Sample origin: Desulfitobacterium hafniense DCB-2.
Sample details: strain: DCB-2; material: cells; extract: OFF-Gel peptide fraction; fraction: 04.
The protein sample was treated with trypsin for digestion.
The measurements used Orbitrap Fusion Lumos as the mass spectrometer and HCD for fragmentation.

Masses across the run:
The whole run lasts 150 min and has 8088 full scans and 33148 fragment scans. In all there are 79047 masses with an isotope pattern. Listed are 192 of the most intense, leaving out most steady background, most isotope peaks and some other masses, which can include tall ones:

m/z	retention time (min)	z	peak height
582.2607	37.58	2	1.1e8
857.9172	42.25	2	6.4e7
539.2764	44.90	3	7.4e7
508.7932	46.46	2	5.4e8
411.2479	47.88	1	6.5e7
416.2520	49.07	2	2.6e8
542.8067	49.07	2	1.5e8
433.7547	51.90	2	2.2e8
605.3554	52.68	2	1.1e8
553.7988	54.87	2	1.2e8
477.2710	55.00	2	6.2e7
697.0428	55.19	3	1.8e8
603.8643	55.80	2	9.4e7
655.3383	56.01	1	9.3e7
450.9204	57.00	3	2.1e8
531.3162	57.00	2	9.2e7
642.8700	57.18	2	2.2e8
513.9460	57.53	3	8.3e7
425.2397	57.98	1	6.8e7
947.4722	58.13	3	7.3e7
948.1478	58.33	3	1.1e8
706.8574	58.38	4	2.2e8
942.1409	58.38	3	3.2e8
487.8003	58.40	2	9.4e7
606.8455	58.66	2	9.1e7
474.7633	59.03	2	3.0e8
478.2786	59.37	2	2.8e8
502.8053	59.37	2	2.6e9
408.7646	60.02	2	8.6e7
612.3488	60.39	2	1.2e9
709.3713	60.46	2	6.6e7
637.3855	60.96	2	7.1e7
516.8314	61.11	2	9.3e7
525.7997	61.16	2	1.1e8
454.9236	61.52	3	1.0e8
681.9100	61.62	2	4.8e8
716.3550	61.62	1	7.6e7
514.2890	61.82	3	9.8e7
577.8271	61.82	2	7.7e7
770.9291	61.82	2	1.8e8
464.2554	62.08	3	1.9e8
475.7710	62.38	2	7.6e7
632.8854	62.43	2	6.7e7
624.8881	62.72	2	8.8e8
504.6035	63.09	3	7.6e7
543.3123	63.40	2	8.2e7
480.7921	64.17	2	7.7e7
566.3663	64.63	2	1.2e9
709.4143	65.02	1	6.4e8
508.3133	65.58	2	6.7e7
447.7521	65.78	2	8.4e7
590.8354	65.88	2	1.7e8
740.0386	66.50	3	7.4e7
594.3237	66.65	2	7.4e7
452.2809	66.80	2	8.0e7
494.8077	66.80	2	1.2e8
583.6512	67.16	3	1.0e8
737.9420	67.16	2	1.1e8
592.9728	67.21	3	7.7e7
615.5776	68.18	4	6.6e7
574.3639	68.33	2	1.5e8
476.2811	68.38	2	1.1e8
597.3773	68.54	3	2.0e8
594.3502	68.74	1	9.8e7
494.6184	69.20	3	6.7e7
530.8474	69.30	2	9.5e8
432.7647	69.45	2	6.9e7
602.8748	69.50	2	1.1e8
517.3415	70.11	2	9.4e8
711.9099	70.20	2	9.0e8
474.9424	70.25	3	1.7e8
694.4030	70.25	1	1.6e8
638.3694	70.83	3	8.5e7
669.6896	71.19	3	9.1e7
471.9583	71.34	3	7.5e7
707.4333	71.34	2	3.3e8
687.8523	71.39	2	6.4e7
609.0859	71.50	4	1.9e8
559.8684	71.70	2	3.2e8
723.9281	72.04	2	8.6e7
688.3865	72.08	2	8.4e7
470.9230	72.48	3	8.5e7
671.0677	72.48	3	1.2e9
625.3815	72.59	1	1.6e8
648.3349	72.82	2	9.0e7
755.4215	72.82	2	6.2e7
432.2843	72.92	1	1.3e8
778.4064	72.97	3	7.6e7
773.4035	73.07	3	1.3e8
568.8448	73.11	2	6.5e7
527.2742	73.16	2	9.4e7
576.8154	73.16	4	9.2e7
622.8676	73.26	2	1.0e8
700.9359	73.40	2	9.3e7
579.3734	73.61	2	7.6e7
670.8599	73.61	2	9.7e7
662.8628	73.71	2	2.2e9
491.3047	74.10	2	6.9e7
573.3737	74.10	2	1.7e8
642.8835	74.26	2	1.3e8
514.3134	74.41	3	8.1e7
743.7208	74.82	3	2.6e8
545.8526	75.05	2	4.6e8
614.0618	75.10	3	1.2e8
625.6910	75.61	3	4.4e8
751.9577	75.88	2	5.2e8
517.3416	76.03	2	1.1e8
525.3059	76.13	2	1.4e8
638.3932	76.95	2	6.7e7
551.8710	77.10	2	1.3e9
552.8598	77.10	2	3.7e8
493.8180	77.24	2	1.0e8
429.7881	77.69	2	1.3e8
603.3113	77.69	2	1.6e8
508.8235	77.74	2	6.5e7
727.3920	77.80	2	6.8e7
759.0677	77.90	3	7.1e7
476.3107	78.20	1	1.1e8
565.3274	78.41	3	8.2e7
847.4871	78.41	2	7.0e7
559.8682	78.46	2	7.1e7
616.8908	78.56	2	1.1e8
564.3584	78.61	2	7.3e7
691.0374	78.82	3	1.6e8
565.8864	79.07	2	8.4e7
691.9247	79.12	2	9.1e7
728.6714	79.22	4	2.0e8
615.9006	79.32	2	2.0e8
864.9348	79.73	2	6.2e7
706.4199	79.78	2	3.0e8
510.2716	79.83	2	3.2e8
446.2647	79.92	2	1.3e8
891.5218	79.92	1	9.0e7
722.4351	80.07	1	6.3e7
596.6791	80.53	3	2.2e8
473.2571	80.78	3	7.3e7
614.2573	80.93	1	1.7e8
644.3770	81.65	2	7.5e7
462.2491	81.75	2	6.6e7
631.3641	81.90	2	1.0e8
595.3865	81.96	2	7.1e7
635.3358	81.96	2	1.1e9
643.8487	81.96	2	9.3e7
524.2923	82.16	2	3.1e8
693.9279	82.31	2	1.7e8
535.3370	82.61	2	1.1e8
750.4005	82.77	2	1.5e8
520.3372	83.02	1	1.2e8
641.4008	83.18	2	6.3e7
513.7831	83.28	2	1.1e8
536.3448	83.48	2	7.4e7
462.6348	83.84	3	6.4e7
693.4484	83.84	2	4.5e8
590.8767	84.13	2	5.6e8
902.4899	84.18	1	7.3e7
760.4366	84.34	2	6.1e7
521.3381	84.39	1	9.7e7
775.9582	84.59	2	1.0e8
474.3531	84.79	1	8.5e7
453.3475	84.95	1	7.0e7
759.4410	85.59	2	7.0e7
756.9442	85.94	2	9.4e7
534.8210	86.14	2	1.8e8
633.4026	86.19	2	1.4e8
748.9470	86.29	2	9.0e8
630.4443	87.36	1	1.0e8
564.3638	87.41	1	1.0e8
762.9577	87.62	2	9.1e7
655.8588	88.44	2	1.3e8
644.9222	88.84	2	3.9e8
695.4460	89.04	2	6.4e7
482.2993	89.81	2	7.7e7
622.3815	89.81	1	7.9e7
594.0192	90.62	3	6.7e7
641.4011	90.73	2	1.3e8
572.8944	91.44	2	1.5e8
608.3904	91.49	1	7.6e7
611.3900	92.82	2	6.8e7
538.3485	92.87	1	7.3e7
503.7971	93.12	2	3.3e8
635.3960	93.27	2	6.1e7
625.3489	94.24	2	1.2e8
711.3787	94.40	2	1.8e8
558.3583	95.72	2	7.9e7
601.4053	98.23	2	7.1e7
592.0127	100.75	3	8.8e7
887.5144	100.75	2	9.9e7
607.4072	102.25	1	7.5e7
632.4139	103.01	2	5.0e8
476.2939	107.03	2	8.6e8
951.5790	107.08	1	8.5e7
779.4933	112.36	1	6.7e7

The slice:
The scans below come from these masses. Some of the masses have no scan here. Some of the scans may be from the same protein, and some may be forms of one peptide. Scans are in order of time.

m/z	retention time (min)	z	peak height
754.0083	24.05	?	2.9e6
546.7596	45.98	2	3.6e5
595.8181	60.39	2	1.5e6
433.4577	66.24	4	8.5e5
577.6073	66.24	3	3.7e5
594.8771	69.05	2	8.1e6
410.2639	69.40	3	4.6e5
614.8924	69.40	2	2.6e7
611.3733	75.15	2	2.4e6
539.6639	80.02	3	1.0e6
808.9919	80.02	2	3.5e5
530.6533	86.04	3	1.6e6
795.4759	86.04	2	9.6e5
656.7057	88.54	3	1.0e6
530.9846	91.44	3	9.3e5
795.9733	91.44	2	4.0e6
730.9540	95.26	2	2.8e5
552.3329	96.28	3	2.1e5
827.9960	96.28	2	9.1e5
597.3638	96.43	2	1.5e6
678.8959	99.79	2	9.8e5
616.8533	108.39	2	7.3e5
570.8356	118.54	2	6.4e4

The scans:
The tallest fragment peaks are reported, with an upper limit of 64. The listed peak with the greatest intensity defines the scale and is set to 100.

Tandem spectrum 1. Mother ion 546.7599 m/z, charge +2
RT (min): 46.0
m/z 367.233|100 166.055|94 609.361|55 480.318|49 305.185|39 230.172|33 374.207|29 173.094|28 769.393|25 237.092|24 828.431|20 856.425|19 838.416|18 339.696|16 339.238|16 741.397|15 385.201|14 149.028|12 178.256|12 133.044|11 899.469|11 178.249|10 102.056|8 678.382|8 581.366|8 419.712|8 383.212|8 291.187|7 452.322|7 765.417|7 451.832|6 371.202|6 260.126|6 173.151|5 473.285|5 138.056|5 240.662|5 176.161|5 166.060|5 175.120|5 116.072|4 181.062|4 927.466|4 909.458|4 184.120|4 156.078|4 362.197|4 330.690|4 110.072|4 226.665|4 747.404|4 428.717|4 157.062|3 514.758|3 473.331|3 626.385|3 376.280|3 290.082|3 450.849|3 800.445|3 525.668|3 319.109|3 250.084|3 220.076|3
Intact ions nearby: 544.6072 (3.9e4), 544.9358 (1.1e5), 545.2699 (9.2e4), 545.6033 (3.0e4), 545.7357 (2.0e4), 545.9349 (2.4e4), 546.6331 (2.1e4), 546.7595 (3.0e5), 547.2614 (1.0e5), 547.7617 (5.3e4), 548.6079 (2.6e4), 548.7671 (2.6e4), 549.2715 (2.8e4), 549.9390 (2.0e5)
Ranking:
1) [+229.1629]-HC[+57.0215]IESAM[+15.9949] (prob. 0.90)
Source protein: PAS modulated sigma54 specific transcriptional regulator, Fis family (Dhaf_1727, B8FPV9)
Identified fragments: 367.233: b1+ | 166.055: y1+ | 230.172: cleaved tag | 173.094: y2-CH4SO+ | 769.393: b4+ | 237.092: y2+ | 828.431: a5+ | 856.425: b5+ | 838.416: b5-H2O+ | 339.238: a1+ | 741.397: a4+ | 385.201: b4++ | 133.044: immonium C(cam) | 899.469: a6+ | 102.056: immonium E | 419.712: b5-H2O++ | 260.126: y3-CH4SO+ | 927.466: b6+ | 909.458: b6-H2O+ | 110.072: immonium H | 428.717: b5++ | 514.758: p-CH4SO++

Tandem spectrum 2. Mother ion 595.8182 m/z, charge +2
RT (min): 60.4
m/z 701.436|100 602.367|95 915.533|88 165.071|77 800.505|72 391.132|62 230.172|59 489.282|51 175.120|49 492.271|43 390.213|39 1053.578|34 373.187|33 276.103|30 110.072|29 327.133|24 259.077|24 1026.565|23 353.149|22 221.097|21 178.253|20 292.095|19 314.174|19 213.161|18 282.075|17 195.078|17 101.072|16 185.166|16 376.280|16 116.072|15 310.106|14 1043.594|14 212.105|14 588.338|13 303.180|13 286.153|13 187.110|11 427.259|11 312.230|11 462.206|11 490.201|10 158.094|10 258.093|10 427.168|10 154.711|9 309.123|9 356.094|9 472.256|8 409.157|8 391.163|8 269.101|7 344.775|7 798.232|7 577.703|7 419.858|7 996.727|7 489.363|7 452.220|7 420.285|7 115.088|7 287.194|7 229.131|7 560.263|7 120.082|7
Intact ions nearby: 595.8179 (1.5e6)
Ranking:
1) M[+15.9949]QDVVIVSGAR (prob. 0.99)
Source protein: Acetyl-CoA acetyltransferase (Dhaf_3545, B8FQA2)
Identified fragments: 701.436: y7+ | 602.367: y6+ | 915.533: y9+ | 800.505: y8+ | 391.132: b3+ | 489.282: y5+ | 175.120: y1+ | 390.213: y4+ | 373.187: y4-NH3+ | 276.103: b2+ | 327.133: b3-CH4SO+ | 259.077: b2-NH3+ | 1026.565: y10-NH3+ | 314.174: DVV internal | 213.161: VI internal | 101.072: immonium Q | 185.166: VI-CO internal | 1043.594: y10+ | 212.105: b2-CH4SO+ | 303.180: y3+ | 286.153: y3-NH3+ | 187.110: VS internal | 427.259: DVVI internal | 312.230: VVI internal | 462.206: a4+ | 490.201: b4+ | 158.094: y1-NH3+ | 258.093: b2-H2O+ | 472.256: y5-NH3+ | 229.131: y2-NH3+

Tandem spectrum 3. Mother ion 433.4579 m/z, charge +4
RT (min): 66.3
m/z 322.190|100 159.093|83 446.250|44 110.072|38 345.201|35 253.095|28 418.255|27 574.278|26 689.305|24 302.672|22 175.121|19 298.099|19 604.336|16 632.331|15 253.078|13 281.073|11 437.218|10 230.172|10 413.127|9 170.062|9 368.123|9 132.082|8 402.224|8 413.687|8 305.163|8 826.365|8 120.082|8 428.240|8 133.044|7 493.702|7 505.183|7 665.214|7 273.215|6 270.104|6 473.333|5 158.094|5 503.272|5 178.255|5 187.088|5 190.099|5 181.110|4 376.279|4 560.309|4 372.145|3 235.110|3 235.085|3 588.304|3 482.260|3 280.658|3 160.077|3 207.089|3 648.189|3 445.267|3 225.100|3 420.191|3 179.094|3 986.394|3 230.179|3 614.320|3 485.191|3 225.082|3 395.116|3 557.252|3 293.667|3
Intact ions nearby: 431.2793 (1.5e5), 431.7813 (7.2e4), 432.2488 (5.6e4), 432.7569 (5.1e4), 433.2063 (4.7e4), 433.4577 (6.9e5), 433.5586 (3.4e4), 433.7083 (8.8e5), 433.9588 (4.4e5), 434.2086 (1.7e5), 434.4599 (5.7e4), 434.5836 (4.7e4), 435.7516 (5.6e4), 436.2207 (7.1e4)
Ranking:
1) [+229.1629]-DTWIC[+57.0215]HDHDFR (prob. 0.99)
Source protein: Glycosyl transferase family 2 (Dhaf_4180, B8FTU6)
Identified fragments: 322.190: y2+ | 159.093: immonium W | 446.250: b2+ | 110.072: immonium H | 345.201: b1+ | 253.095: HD internal | 418.255: a2+ | 574.278: y4+ | 689.305: y5+ | 175.121: y1+ | 298.099: C[+57.0215]H internal | 604.336: a3+ | 632.331: b3+ | 437.218: y3+ | 230.172: cleaved tag | 413.127: C[+57.0215]HD internal | 368.123: DHD internal | 413.687: y6++ | 305.163: y2-NH3+ | 826.365: y6+ | 120.082: immonium F | 428.240: b2-H2O+ | 133.044: immonium C(cam) | 493.702: y7++ | 505.183: HDHD internal | 270.104: C[+57.0215]H-CO internal | 158.094: y1-NH3+ | 225.100: HD-CO internal | 420.191: y3-NH3+ | 986.394: y7+ | 614.320: b3-H2O+ | 485.191: y7-NH3++ | 557.252: y4-NH3+

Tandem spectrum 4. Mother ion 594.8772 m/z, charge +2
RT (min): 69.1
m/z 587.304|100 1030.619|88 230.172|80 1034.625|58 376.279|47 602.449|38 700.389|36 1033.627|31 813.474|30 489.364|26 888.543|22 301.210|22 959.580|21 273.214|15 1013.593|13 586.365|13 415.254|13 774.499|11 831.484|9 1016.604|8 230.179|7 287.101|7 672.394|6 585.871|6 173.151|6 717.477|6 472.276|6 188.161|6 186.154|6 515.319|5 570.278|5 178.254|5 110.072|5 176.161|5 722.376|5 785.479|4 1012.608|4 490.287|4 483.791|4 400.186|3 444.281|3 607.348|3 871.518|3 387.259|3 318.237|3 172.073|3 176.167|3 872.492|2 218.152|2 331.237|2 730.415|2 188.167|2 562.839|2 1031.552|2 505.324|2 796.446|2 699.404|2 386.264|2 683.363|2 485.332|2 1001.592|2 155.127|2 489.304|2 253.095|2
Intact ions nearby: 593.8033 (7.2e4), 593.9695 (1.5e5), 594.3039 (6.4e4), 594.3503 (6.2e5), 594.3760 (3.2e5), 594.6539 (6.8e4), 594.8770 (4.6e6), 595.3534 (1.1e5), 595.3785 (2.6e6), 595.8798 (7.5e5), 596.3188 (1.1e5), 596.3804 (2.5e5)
Ranking:
1) [+229.1629]-ANGDIIK[+229.1629] (prob. 0.99)
Source protein: FAD linked oxidase domain protein (Dhaf_4518, B8FWM1)
Identified fragments: 587.304: b4+ | 230.172: cleaved tag | 376.279: y1+ | 602.449: y3+ | 700.389: b5+ | 813.474: b6+ | 489.364: y2+ | 888.543: y6+ | 301.210: b1+ | 273.214: a1+ | 586.365: p-NH3++ | 415.254: b2+ | 774.499: y5+ | 287.101: NGD internal | 672.394: a5+ | 585.871: p-H2O++ | 717.477: y4+ | 472.276: b3+ | 570.278: b4-NH3+ | 785.479: a6+ | 400.186: NGDI internal | 444.281: a3+ | 871.518: y6-NH3+ | 387.259: a2+ | 172.073: NG internal | 796.446: b6-NH3+ | 683.363: b5-NH3+

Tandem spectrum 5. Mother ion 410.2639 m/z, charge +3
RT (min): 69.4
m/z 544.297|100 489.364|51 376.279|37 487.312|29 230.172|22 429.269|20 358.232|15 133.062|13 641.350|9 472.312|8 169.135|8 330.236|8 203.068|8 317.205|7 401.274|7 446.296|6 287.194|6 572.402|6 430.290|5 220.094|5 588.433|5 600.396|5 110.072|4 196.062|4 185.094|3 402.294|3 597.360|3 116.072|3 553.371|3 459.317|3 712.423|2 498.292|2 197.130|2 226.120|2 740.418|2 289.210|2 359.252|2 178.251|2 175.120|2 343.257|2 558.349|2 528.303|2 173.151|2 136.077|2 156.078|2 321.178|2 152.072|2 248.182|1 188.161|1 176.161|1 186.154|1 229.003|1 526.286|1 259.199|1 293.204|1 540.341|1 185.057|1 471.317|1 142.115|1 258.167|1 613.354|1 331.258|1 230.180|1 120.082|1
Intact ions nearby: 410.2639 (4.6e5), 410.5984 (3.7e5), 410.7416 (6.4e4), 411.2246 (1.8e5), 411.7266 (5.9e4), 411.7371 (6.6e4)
Ranking:
1) [+229.1629]-GAADPVIK[+229.1629] (prob. 0.99)
Source protein: Peptide-binding protein (Dhaf_0254, B8G0Q3)
Identified fragments: 544.297: b4+ | 489.364: y2+ | 376.279: y1+ | 230.172: cleaved tag | 429.269: b3+ | 358.232: b2+ | 641.350: b5+ | 169.135: PV-CO internal | 330.236: a2+ | 401.274: a3+ | 287.194: b1+ | 588.433: y3+ | 712.423: a6+ | 197.130: PV internal | 740.418: b6+ | 359.252: y1-NH3+ | 526.286: b4-H2O+ | 259.199: a1+ | 613.354: a5+

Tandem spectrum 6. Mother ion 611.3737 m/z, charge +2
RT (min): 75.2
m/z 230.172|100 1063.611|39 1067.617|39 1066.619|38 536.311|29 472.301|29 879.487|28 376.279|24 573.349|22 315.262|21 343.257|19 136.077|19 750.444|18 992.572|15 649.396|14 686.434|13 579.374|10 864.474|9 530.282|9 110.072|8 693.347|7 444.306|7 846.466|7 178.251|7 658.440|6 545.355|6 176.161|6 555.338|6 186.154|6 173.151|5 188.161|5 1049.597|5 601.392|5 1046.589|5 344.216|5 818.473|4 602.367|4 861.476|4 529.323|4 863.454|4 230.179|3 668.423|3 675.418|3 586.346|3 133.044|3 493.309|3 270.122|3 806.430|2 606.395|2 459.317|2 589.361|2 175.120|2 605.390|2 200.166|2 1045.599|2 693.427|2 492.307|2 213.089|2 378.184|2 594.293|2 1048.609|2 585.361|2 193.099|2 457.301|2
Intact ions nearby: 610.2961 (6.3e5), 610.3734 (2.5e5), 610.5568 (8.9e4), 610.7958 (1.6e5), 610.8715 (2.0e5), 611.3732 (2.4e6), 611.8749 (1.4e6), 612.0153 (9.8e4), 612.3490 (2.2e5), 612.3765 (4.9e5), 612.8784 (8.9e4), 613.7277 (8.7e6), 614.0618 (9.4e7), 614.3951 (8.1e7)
Ranking: no reliable match

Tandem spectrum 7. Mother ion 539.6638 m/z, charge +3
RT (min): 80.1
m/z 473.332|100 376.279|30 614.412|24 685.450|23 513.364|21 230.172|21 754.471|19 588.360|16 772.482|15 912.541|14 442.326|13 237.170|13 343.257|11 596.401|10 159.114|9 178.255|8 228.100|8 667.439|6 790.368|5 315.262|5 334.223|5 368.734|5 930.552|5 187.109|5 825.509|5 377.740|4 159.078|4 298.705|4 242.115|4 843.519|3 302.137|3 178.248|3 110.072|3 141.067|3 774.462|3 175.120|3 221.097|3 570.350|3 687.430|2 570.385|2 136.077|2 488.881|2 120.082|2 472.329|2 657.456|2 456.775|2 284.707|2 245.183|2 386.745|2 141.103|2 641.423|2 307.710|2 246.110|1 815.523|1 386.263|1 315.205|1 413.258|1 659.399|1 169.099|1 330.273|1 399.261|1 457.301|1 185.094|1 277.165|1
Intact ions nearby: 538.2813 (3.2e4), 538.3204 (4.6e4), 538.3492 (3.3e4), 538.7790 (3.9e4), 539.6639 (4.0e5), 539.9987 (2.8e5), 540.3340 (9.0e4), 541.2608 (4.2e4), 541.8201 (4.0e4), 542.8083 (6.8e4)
Ranking:
1) [+229.1629]-IVATASASVDPK[+229.1629] (prob. 0.99)
Source protein: Acetyl-CoA acetyltransferase (Dhaf_3545, B8FQA2)
Identified fragments: 473.332: y2+ | 376.279: y1+ | 614.412: b4+ | 685.450: b5+ | 513.364: b3+ | 230.172: cleaved tag | 754.471: b6-H2O+ | 588.360: y3+ | 772.482: b6+ | 912.541: b8-H2O+ | 442.326: b2+ | 237.170: y2++ | 343.257: b1+ | 596.401: b4-H2O+ | 159.114: SV-CO internal | 228.100: SAS-H2O internal | 667.439: b5-H2O+ | 315.262: a1+ | 930.552: b8+ | 187.109: SV internal | 825.509: b7-H2O+ | 159.078: AS internal | 843.519: b7+ | 302.137: SVD internal | 141.067: AS-H2O internal | 774.462: y5+ | 570.350: y3-H2O+ | 687.430: y4+ | 657.456: a5+ | 246.110: SAS internal | 815.523: a7+ | 169.099: SV-H2O internal

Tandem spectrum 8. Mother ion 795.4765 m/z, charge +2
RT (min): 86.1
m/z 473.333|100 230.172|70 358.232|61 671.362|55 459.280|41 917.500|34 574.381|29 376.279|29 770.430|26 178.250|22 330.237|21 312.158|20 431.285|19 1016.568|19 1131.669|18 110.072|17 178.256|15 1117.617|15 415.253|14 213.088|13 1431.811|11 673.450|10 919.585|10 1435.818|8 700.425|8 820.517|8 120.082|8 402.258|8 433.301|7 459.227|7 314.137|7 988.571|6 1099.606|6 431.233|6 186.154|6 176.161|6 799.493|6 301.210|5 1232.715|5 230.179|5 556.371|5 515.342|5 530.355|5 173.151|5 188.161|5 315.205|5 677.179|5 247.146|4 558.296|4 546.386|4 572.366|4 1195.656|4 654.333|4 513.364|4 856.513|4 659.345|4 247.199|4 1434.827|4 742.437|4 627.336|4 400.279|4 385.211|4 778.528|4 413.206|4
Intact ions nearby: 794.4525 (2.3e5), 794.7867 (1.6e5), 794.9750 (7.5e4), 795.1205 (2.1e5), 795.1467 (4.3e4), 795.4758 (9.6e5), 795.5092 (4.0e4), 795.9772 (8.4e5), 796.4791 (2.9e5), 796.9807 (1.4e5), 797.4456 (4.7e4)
Ranking:
1) [+229.1629]-QTPDVFVTPK[+229.1629] (prob. 0.99)
Source protein: FAD linked oxidase domain protein (Dhaf_4518, B8FWM1)
Identified fragments: 473.333: y2+ | 230.172: cleaved tag | 358.232: b1+ | 671.362: b4+ | 459.280: b2+ | 917.500: b6+ | 574.381: y3+ | 376.279: y1+ | 770.430: b5+ | 330.237: a1+ | 312.158: PDV internal | 431.285: a2+ | 1016.568: b7+ | 1131.669: y8+ | 1117.617: b8+ | 213.088: PD internal | 673.450: y4+ | 919.585: y6+ | 820.517: y5+ | 120.082: immonium F | 459.227: PDVF internal | 314.137: TPD internal | 988.571: a7+ | 1099.606: b8-H2O+ | 1232.715: y9+ | 556.371: y3-H2O+ | 247.146: VF internal | 558.296: PDVFV internal | 654.333: b4-NH3+ | 659.345: PDVFVT internal | 742.437: a5+ | 413.206: TPDV internal

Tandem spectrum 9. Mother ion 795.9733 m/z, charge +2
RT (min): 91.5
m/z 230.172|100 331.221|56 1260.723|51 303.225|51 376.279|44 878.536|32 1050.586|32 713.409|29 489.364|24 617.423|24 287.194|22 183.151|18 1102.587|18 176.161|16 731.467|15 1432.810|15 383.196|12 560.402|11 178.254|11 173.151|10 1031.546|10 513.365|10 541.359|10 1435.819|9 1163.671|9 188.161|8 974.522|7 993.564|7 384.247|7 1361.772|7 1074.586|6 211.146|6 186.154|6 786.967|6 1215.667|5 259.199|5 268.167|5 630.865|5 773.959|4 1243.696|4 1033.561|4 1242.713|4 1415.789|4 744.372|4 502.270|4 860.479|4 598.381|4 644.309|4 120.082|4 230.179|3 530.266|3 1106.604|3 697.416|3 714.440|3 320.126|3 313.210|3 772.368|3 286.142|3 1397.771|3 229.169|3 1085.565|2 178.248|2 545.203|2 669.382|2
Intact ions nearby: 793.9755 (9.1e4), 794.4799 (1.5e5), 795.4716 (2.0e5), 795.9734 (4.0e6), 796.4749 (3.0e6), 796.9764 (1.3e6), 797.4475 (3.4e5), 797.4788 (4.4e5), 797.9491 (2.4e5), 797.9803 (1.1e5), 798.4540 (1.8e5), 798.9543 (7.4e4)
Ranking:
1) [+229.1629]-TPIGDFNGALK[+229.1629] (prob. 0.99)
Source protein: Acetyl-CoA acetyltransferase (Dhaf_3545, B8FQA2)
Identified fragments: 230.172: cleaved tag | 331.221: b1+ | 1260.723: y10+ | 303.225: a1+ | 376.279: y1+ | 878.536: y6+ | 1050.586: y8+ | 713.409: b5+ | 489.364: y2+ | 617.423: y4+ | 183.151: PI-CO internal | 1102.587: b9+ | 731.467: y5+ | 383.196: PIGD internal | 560.402: y3+ | 1031.546: b8+ | 513.365: a3+ | 541.359: b3+ | 1163.671: y9+ | 974.522: b7+ | 993.564: y7+ | 1074.586: a9+ | 211.146: PI internal | 786.967: p-H2O++ | 1215.667: b10+ | 268.167: PIG internal | 630.865: y10++ | 1243.696: y10-NH3+ | 1033.561: y8-NH3+ | 1242.713: y10-H2O+ | 860.479: b6+ | 598.381: b4+ | 644.309: PIGDFN internal | 120.082: immonium F | 530.266: PIGDF internal | 714.440: y5-NH3+ | 320.126: GDF internal | 286.142: IGD internal | 1085.565: b9-NH3+

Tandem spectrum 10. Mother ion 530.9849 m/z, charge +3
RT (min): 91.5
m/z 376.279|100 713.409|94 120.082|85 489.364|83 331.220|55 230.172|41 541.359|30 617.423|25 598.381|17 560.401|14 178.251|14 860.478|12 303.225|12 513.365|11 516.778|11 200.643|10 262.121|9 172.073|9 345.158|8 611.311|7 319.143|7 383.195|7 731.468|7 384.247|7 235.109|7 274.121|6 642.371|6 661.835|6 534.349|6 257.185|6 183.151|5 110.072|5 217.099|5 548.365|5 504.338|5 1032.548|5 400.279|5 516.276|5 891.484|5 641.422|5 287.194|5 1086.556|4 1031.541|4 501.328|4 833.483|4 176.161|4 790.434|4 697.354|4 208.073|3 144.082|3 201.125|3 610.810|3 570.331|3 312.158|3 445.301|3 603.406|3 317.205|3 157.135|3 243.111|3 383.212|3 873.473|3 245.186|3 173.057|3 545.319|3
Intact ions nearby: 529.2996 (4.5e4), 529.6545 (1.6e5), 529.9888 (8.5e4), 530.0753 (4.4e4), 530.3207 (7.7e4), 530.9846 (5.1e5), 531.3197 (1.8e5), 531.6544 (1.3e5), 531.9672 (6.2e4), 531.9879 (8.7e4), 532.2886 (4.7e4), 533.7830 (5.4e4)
Same neutral mass as scan 9, at another charge and at about the same time. Recurring here: that scan's b5+, b6+, b8+, y1+, y2+, y3+, y4+ and y5+.
Ranking:
1) [+229.1629]-TPIGDFNGALK[+229.1629] (prob. 0.99)
Source protein: Acetyl-CoA acetyltransferase (Dhaf_3545, B8FQA2)
Identified fragments: 376.279: y1+ | 713.409: b5+ | 120.082: immonium F | 489.364: y2+ | 331.220: b1+ | 230.172: cleaved tag | 541.359: b3+ | 617.423: y4+ | 598.381: b4+ | 560.401: y3+ | 860.478: b6+ | 303.225: a1+ | 513.365: a3+ | 262.121: FN internal | 172.073: NG internal | 319.143: FNG internal | 383.195: PIGD internal | 731.468: y5+ | 1032.548: b8+ isotope | 400.279: a2+ | 1031.541: b8+ | 243.111: NGA internal | 245.186: y2++ | 173.057: GD internal

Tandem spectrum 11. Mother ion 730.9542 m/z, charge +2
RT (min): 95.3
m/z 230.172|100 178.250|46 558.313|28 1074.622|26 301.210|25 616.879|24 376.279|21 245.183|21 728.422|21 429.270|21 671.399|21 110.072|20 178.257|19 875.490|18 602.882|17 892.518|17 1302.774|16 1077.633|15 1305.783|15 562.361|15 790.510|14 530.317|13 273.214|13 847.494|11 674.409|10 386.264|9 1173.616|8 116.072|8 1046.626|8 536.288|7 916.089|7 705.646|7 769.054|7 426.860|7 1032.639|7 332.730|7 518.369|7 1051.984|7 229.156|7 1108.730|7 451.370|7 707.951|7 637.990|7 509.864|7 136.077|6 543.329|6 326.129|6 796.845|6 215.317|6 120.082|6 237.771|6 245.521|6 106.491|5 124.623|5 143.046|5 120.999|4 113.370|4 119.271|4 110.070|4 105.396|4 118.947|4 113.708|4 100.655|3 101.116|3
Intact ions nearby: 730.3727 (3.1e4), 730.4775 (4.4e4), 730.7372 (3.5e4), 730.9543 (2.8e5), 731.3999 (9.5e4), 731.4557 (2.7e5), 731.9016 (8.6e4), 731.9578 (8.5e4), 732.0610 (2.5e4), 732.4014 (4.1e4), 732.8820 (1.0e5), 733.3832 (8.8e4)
Ranking:
1) [+229.1629]-AQELGFK[+229.1629]PL (prob. 0.99)
Source protein: Acetyl-CoA acetyltransferase (Dhaf_3545, B8FQA2)
Identified fragments: 230.172: cleaved tag | 558.313: b3+ | 301.210: b1+ | 616.879: b7++ | 728.422: b5+ | 429.270: b2+ | 671.399: b4+ | 875.490: b6+ | 562.361: GFK[+229.1629] internal | 790.510: y5+ | 530.317: a3+ | 273.214: a1+ | 847.494: a6+ | 1032.639: y7+ | 229.156: y2+ | 120.082: immonium F

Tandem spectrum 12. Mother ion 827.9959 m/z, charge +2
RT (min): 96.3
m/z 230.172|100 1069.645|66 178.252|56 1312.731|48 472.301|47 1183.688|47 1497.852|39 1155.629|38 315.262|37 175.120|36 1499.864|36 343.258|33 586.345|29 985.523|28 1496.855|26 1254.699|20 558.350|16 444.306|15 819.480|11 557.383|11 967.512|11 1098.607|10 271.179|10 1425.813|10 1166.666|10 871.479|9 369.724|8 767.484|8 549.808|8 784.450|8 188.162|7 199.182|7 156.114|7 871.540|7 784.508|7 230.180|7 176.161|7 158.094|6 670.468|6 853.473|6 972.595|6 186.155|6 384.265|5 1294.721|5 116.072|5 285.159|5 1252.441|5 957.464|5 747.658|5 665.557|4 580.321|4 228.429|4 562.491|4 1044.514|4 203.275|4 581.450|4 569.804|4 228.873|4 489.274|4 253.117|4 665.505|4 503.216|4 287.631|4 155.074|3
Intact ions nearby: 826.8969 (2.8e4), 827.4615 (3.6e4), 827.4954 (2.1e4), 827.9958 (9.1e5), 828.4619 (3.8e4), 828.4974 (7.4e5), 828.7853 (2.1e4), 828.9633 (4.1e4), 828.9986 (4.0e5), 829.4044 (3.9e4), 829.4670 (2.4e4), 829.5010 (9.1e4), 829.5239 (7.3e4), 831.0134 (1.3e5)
Ranking:
1) [+229.1629]-IENPTSNLGVIIR (prob. 0.99)
Source protein: Nitrate reductase gamma subunit (Dhaf_0256, B8G0Q5)
Identified fragments: 230.172: cleaved tag | 1069.645: y10+ | 1312.731: y12+ | 472.301: b2+ | 1183.688: y11+ | 1155.629: b9+ | 315.262: a1+ | 175.120: y1+ | 343.258: b1+ | 586.345: b3+ | 985.523: b7+ | 1254.699: b10+ | 558.350: a3+ | 444.306: a2+ | 819.480: p-NH3++ | 557.383: y5+ | 967.512: b7-H2O+ | 1098.607: b8+ | 271.179: y2-NH3+ | 1166.666: y11-NH3+ | 871.479: b6+ | 767.484: y7-NH3+ | 784.450: b5+ | 871.540: y8+ | 784.508: y7+ | 158.094: y1-NH3+ | 670.468: y6+ | 853.473: b6-H2O+ | 972.595: y9+ | 384.265: y3-NH3+ | 1294.721: y12-H2O+ | 285.159: NLG internal

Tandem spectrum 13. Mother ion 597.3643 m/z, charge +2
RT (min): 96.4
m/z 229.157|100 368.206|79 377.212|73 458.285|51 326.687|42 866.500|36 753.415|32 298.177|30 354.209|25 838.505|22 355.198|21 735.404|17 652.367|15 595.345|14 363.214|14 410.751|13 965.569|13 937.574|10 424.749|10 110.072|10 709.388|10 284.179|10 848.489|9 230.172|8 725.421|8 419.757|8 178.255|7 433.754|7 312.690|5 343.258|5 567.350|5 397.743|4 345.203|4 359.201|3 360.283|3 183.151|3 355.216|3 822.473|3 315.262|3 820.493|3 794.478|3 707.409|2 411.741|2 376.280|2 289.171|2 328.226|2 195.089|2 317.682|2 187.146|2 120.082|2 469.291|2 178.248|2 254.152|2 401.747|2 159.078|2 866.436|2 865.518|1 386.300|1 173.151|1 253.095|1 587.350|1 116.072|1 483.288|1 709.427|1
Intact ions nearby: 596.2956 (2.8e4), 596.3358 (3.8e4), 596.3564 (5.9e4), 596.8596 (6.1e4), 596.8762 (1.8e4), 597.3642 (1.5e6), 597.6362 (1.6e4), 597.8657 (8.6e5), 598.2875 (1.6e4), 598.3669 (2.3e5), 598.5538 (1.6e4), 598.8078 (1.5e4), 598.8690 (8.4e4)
Ranking:
1) [+229.1629]-LDHGTLVPL (prob. 0.99)
Source protein: AMMECR1 domain protein (Dhaf_2680, B8FW94)
Identified fragments: 229.157: y2+ | 368.206: b5-H2O++ | 377.212: b5++ | 458.285: b2+ | 326.687: b4++ | 866.500: b6+ | 753.415: b5+ | 838.505: a6+ | 735.404: b5-H2O+ | 652.367: b4+ | 595.345: b3+ | 965.569: b7+ | 937.574: a7+ | 424.749: b6-H2O++ | 110.072: immonium H | 848.489: b6-H2O+ | 230.172: cleaved tag | 725.421: a5+ | 433.754: b6++ | 343.258: b1+ | 567.350: a3+ | 315.262: a1+ | 328.226: y3+ | 195.089: HG internal | 317.682: b4-H2O++ | 159.078: GT internal | 253.095: DH internal | 483.288: b7++

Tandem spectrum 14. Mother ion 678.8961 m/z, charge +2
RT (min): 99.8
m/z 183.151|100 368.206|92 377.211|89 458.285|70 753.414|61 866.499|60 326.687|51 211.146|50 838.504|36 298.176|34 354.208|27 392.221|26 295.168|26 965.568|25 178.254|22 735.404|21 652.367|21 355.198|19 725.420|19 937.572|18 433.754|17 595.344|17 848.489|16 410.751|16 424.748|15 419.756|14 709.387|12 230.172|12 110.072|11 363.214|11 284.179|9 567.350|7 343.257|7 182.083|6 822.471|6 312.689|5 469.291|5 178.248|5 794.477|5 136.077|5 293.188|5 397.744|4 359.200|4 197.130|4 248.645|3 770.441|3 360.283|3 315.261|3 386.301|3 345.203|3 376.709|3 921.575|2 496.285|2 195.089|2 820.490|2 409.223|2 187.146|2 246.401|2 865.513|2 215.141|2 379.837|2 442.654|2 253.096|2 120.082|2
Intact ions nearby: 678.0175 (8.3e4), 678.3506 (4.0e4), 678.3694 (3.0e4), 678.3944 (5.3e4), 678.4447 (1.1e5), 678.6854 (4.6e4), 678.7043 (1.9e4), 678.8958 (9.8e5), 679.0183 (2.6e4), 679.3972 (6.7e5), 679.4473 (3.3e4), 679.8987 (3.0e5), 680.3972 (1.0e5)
Compared with scan 13, the neutral mass is about 163.06 Da heavier. The peaks in common include scan 13's b2+, b3+, b4+, b5+, b5++, b6+, b6++ and b7+. Shifted by that mass: that scan's y2+ to 392.221 (y3+ here).
Ranking:
1) [+229.1629]-LDHGTLVPLY (prob. 0.99)
Source protein: AMMECR1 domain protein (Dhaf_2680, B8FW94)
Identified fragments: 183.151: PL-CO internal | 368.206: b5-H2O++ | 377.211: b5++ | 458.285: b2+ | 753.414: b5+ | 866.499: b6+ | 211.146: PL internal | 838.504: a6+ | 392.221: y3+ | 295.168: y2+ | 965.568: b7+ | 735.404: b5-H2O+ | 652.367: b4+ | 725.420: a5+ | 937.572: a7+ | 433.754: b6++ | 595.344: b3+ | 848.489: b6-H2O+ | 424.748: b6-H2O++ | 230.172: cleaved tag | 110.072: immonium H | 567.350: a3+ | 343.257: b1+ | 182.083: y1+ | 136.077: immonium Y | 197.130: VP internal | 315.261: a1+ | 195.089: HG internal | 409.223: HGTL internal | 187.146: TL-CO internal | 215.141: TL internal | 253.096: DH internal

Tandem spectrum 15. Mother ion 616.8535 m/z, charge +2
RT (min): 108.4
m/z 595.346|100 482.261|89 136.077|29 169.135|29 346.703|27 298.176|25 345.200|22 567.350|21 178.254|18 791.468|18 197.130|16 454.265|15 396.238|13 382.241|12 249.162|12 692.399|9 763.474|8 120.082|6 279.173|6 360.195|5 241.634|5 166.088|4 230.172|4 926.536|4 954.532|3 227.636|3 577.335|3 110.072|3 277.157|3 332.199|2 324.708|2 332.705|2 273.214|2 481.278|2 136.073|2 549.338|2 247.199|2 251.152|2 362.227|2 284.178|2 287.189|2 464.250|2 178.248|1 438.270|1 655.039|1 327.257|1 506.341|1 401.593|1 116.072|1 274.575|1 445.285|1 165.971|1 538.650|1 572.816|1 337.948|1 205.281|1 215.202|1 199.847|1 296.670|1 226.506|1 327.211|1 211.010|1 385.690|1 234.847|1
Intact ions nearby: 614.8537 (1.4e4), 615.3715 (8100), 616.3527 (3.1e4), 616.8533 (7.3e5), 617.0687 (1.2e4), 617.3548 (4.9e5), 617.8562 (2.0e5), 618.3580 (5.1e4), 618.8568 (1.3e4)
Ranking:
1) [+229.1629]-DHLPVYLF (prob. 0.99)
Source protein: PAS modulated sigma54 specific transcriptional regulator, Fis family (Dhaf_1727, B8FPV9)
Identified fragments: 595.346: b3+ | 482.261: b2+ | 136.077: immonium Y | 169.135: PV-CO internal | 346.703: b4++ | 345.200: b1+ | 567.350: a3+ | 791.468: b5+ | 197.130: PV internal | 454.265: a2+ | 396.238: b5++ | 249.162: YL-CO internal | 692.399: b4+ | 763.474: a5+ | 120.082: immonium F | 279.173: y2+ | 360.195: PVY internal | 166.088: y1+ | 230.172: cleaved tag | 926.536: a6+ | 954.532: b6+ | 577.335: b3-H2O+ | 110.072: immonium H | 277.157: YL internal | 251.152: HL internal | 464.250: b2-H2O+

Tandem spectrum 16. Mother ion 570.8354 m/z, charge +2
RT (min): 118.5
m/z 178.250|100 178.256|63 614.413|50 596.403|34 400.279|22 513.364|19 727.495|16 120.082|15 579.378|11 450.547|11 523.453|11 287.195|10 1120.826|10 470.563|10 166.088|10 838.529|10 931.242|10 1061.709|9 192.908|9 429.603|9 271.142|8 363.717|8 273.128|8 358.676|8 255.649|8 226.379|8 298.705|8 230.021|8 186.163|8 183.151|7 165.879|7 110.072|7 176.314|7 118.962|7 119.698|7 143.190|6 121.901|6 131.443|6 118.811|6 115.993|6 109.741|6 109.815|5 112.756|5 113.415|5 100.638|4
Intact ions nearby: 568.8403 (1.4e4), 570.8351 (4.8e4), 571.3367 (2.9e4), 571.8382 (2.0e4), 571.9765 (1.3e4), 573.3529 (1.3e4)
Ranking:
1) [+229.1629]-GILTLM[+15.9949]TF (prob. 0.99)
Source protein: CRISPR-associated helicase Cas3 (Dhaf_3933, B8FSG0)
Identified fragments: 614.413: b4+ | 596.403: b4-H2O+ | 400.279: b2+ | 513.364: b3+ | 727.495: b5+ | 120.082: immonium F | 287.195: b1+ | 166.088: y1+

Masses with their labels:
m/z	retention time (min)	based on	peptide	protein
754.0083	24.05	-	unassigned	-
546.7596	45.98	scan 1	[+229.1629]-HC[+57.0215]IESAM[+15.9949]	PAS modulated sigma54 specific transcriptional regulator, Fis family (B8FPV9)
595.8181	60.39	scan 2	M[+15.9949]QDVVIVSGAR	Acetyl-CoA acetyltransferase (B8FQA2)
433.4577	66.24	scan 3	[+229.1629]-DTWIC[+57.0215]HDHDFR	Glycosyl transferase family 2 (B8FTU6)
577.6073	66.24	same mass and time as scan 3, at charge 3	[+229.1629]-DTWIC[+57.0215]HDHDFR	Glycosyl transferase family 2 (B8FTU6)
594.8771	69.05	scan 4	[+229.1629]-ANGDIIK[+229.1629]	FAD linked oxidase domain protein (B8FWM1)
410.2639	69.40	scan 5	[+229.1629]-GAADPVIK[+229.1629]	Peptide-binding protein (B8G0Q3)
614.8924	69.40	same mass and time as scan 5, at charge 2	[+229.1629]-GAADPVIK[+229.1629]	Peptide-binding protein (B8G0Q3)
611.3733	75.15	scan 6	unassigned	-
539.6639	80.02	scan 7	[+229.1629]-IVATASASVDPK[+229.1629]	Acetyl-CoA acetyltransferase (B8FQA2)
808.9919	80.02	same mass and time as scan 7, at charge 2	[+229.1629]-IVATASASVDPK[+229.1629]	Acetyl-CoA acetyltransferase (B8FQA2)
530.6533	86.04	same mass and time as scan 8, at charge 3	[+229.1629]-QTPDVFVTPK[+229.1629]	FAD linked oxidase domain protein (B8FWM1)
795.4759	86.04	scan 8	[+229.1629]-QTPDVFVTPK[+229.1629]	FAD linked oxidase domain protein (B8FWM1)
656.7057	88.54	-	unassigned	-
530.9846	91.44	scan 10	[+229.1629]-TPIGDFNGALK[+229.1629]	Acetyl-CoA acetyltransferase (B8FQA2)
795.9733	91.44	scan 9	[+229.1629]-TPIGDFNGALK[+229.1629]	Acetyl-CoA acetyltransferase (B8FQA2)
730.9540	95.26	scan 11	[+229.1629]-AQELGFK[+229.1629]PL	Acetyl-CoA acetyltransferase (B8FQA2)
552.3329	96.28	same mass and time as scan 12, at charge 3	[+229.1629]-IENPTSNLGVIIR	Nitrate reductase gamma subunit (B8G0Q5)
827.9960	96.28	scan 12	[+229.1629]-IENPTSNLGVIIR	Nitrate reductase gamma subunit (B8G0Q5)
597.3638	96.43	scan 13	[+229.1629]-LDHGTLVPL	AMMECR1 domain protein (B8FW94)
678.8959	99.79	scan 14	[+229.1629]-LDHGTLVPLY	AMMECR1 domain protein (B8FW94)
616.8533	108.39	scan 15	[+229.1629]-DHLPVYLF	PAS modulated sigma54 specific transcriptional regulator, Fis family (B8FPV9)
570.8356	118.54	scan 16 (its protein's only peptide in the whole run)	[+229.1629]-GILTLM[+15.9949]TF	CRISPR-associated helicase Cas3 (B8FSG0) (rests on one peptide)

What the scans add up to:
- Scans 1 and 15: 2 peptides of PAS modulated sigma54 specific transcriptional regulator, Fis family (Dhaf_1727, B8FPV9). These scans cover residues 373-379 and 392-399 of its 482 residues.
- Scans 2, 7, 9, 10 and 11: 4 peptides of Acetyl-CoA acetyltransferase (Dhaf_3545, B8FQA2). These scans cover residues 1-22, 264-272 and 275-286 of its 393 residues.
- Scans 4 and 8: 2 peptides of FAD linked oxidase domain protein (Dhaf_4518, B8FWM1). These scans cover residues 40-49 and 173-179 of its 462 residues.
- Scans 13 and 14: 2 peptides of AMMECR1 domain protein (Dhaf_2680, B8FW94). These scans cover residues 111-120 of its 420 residues.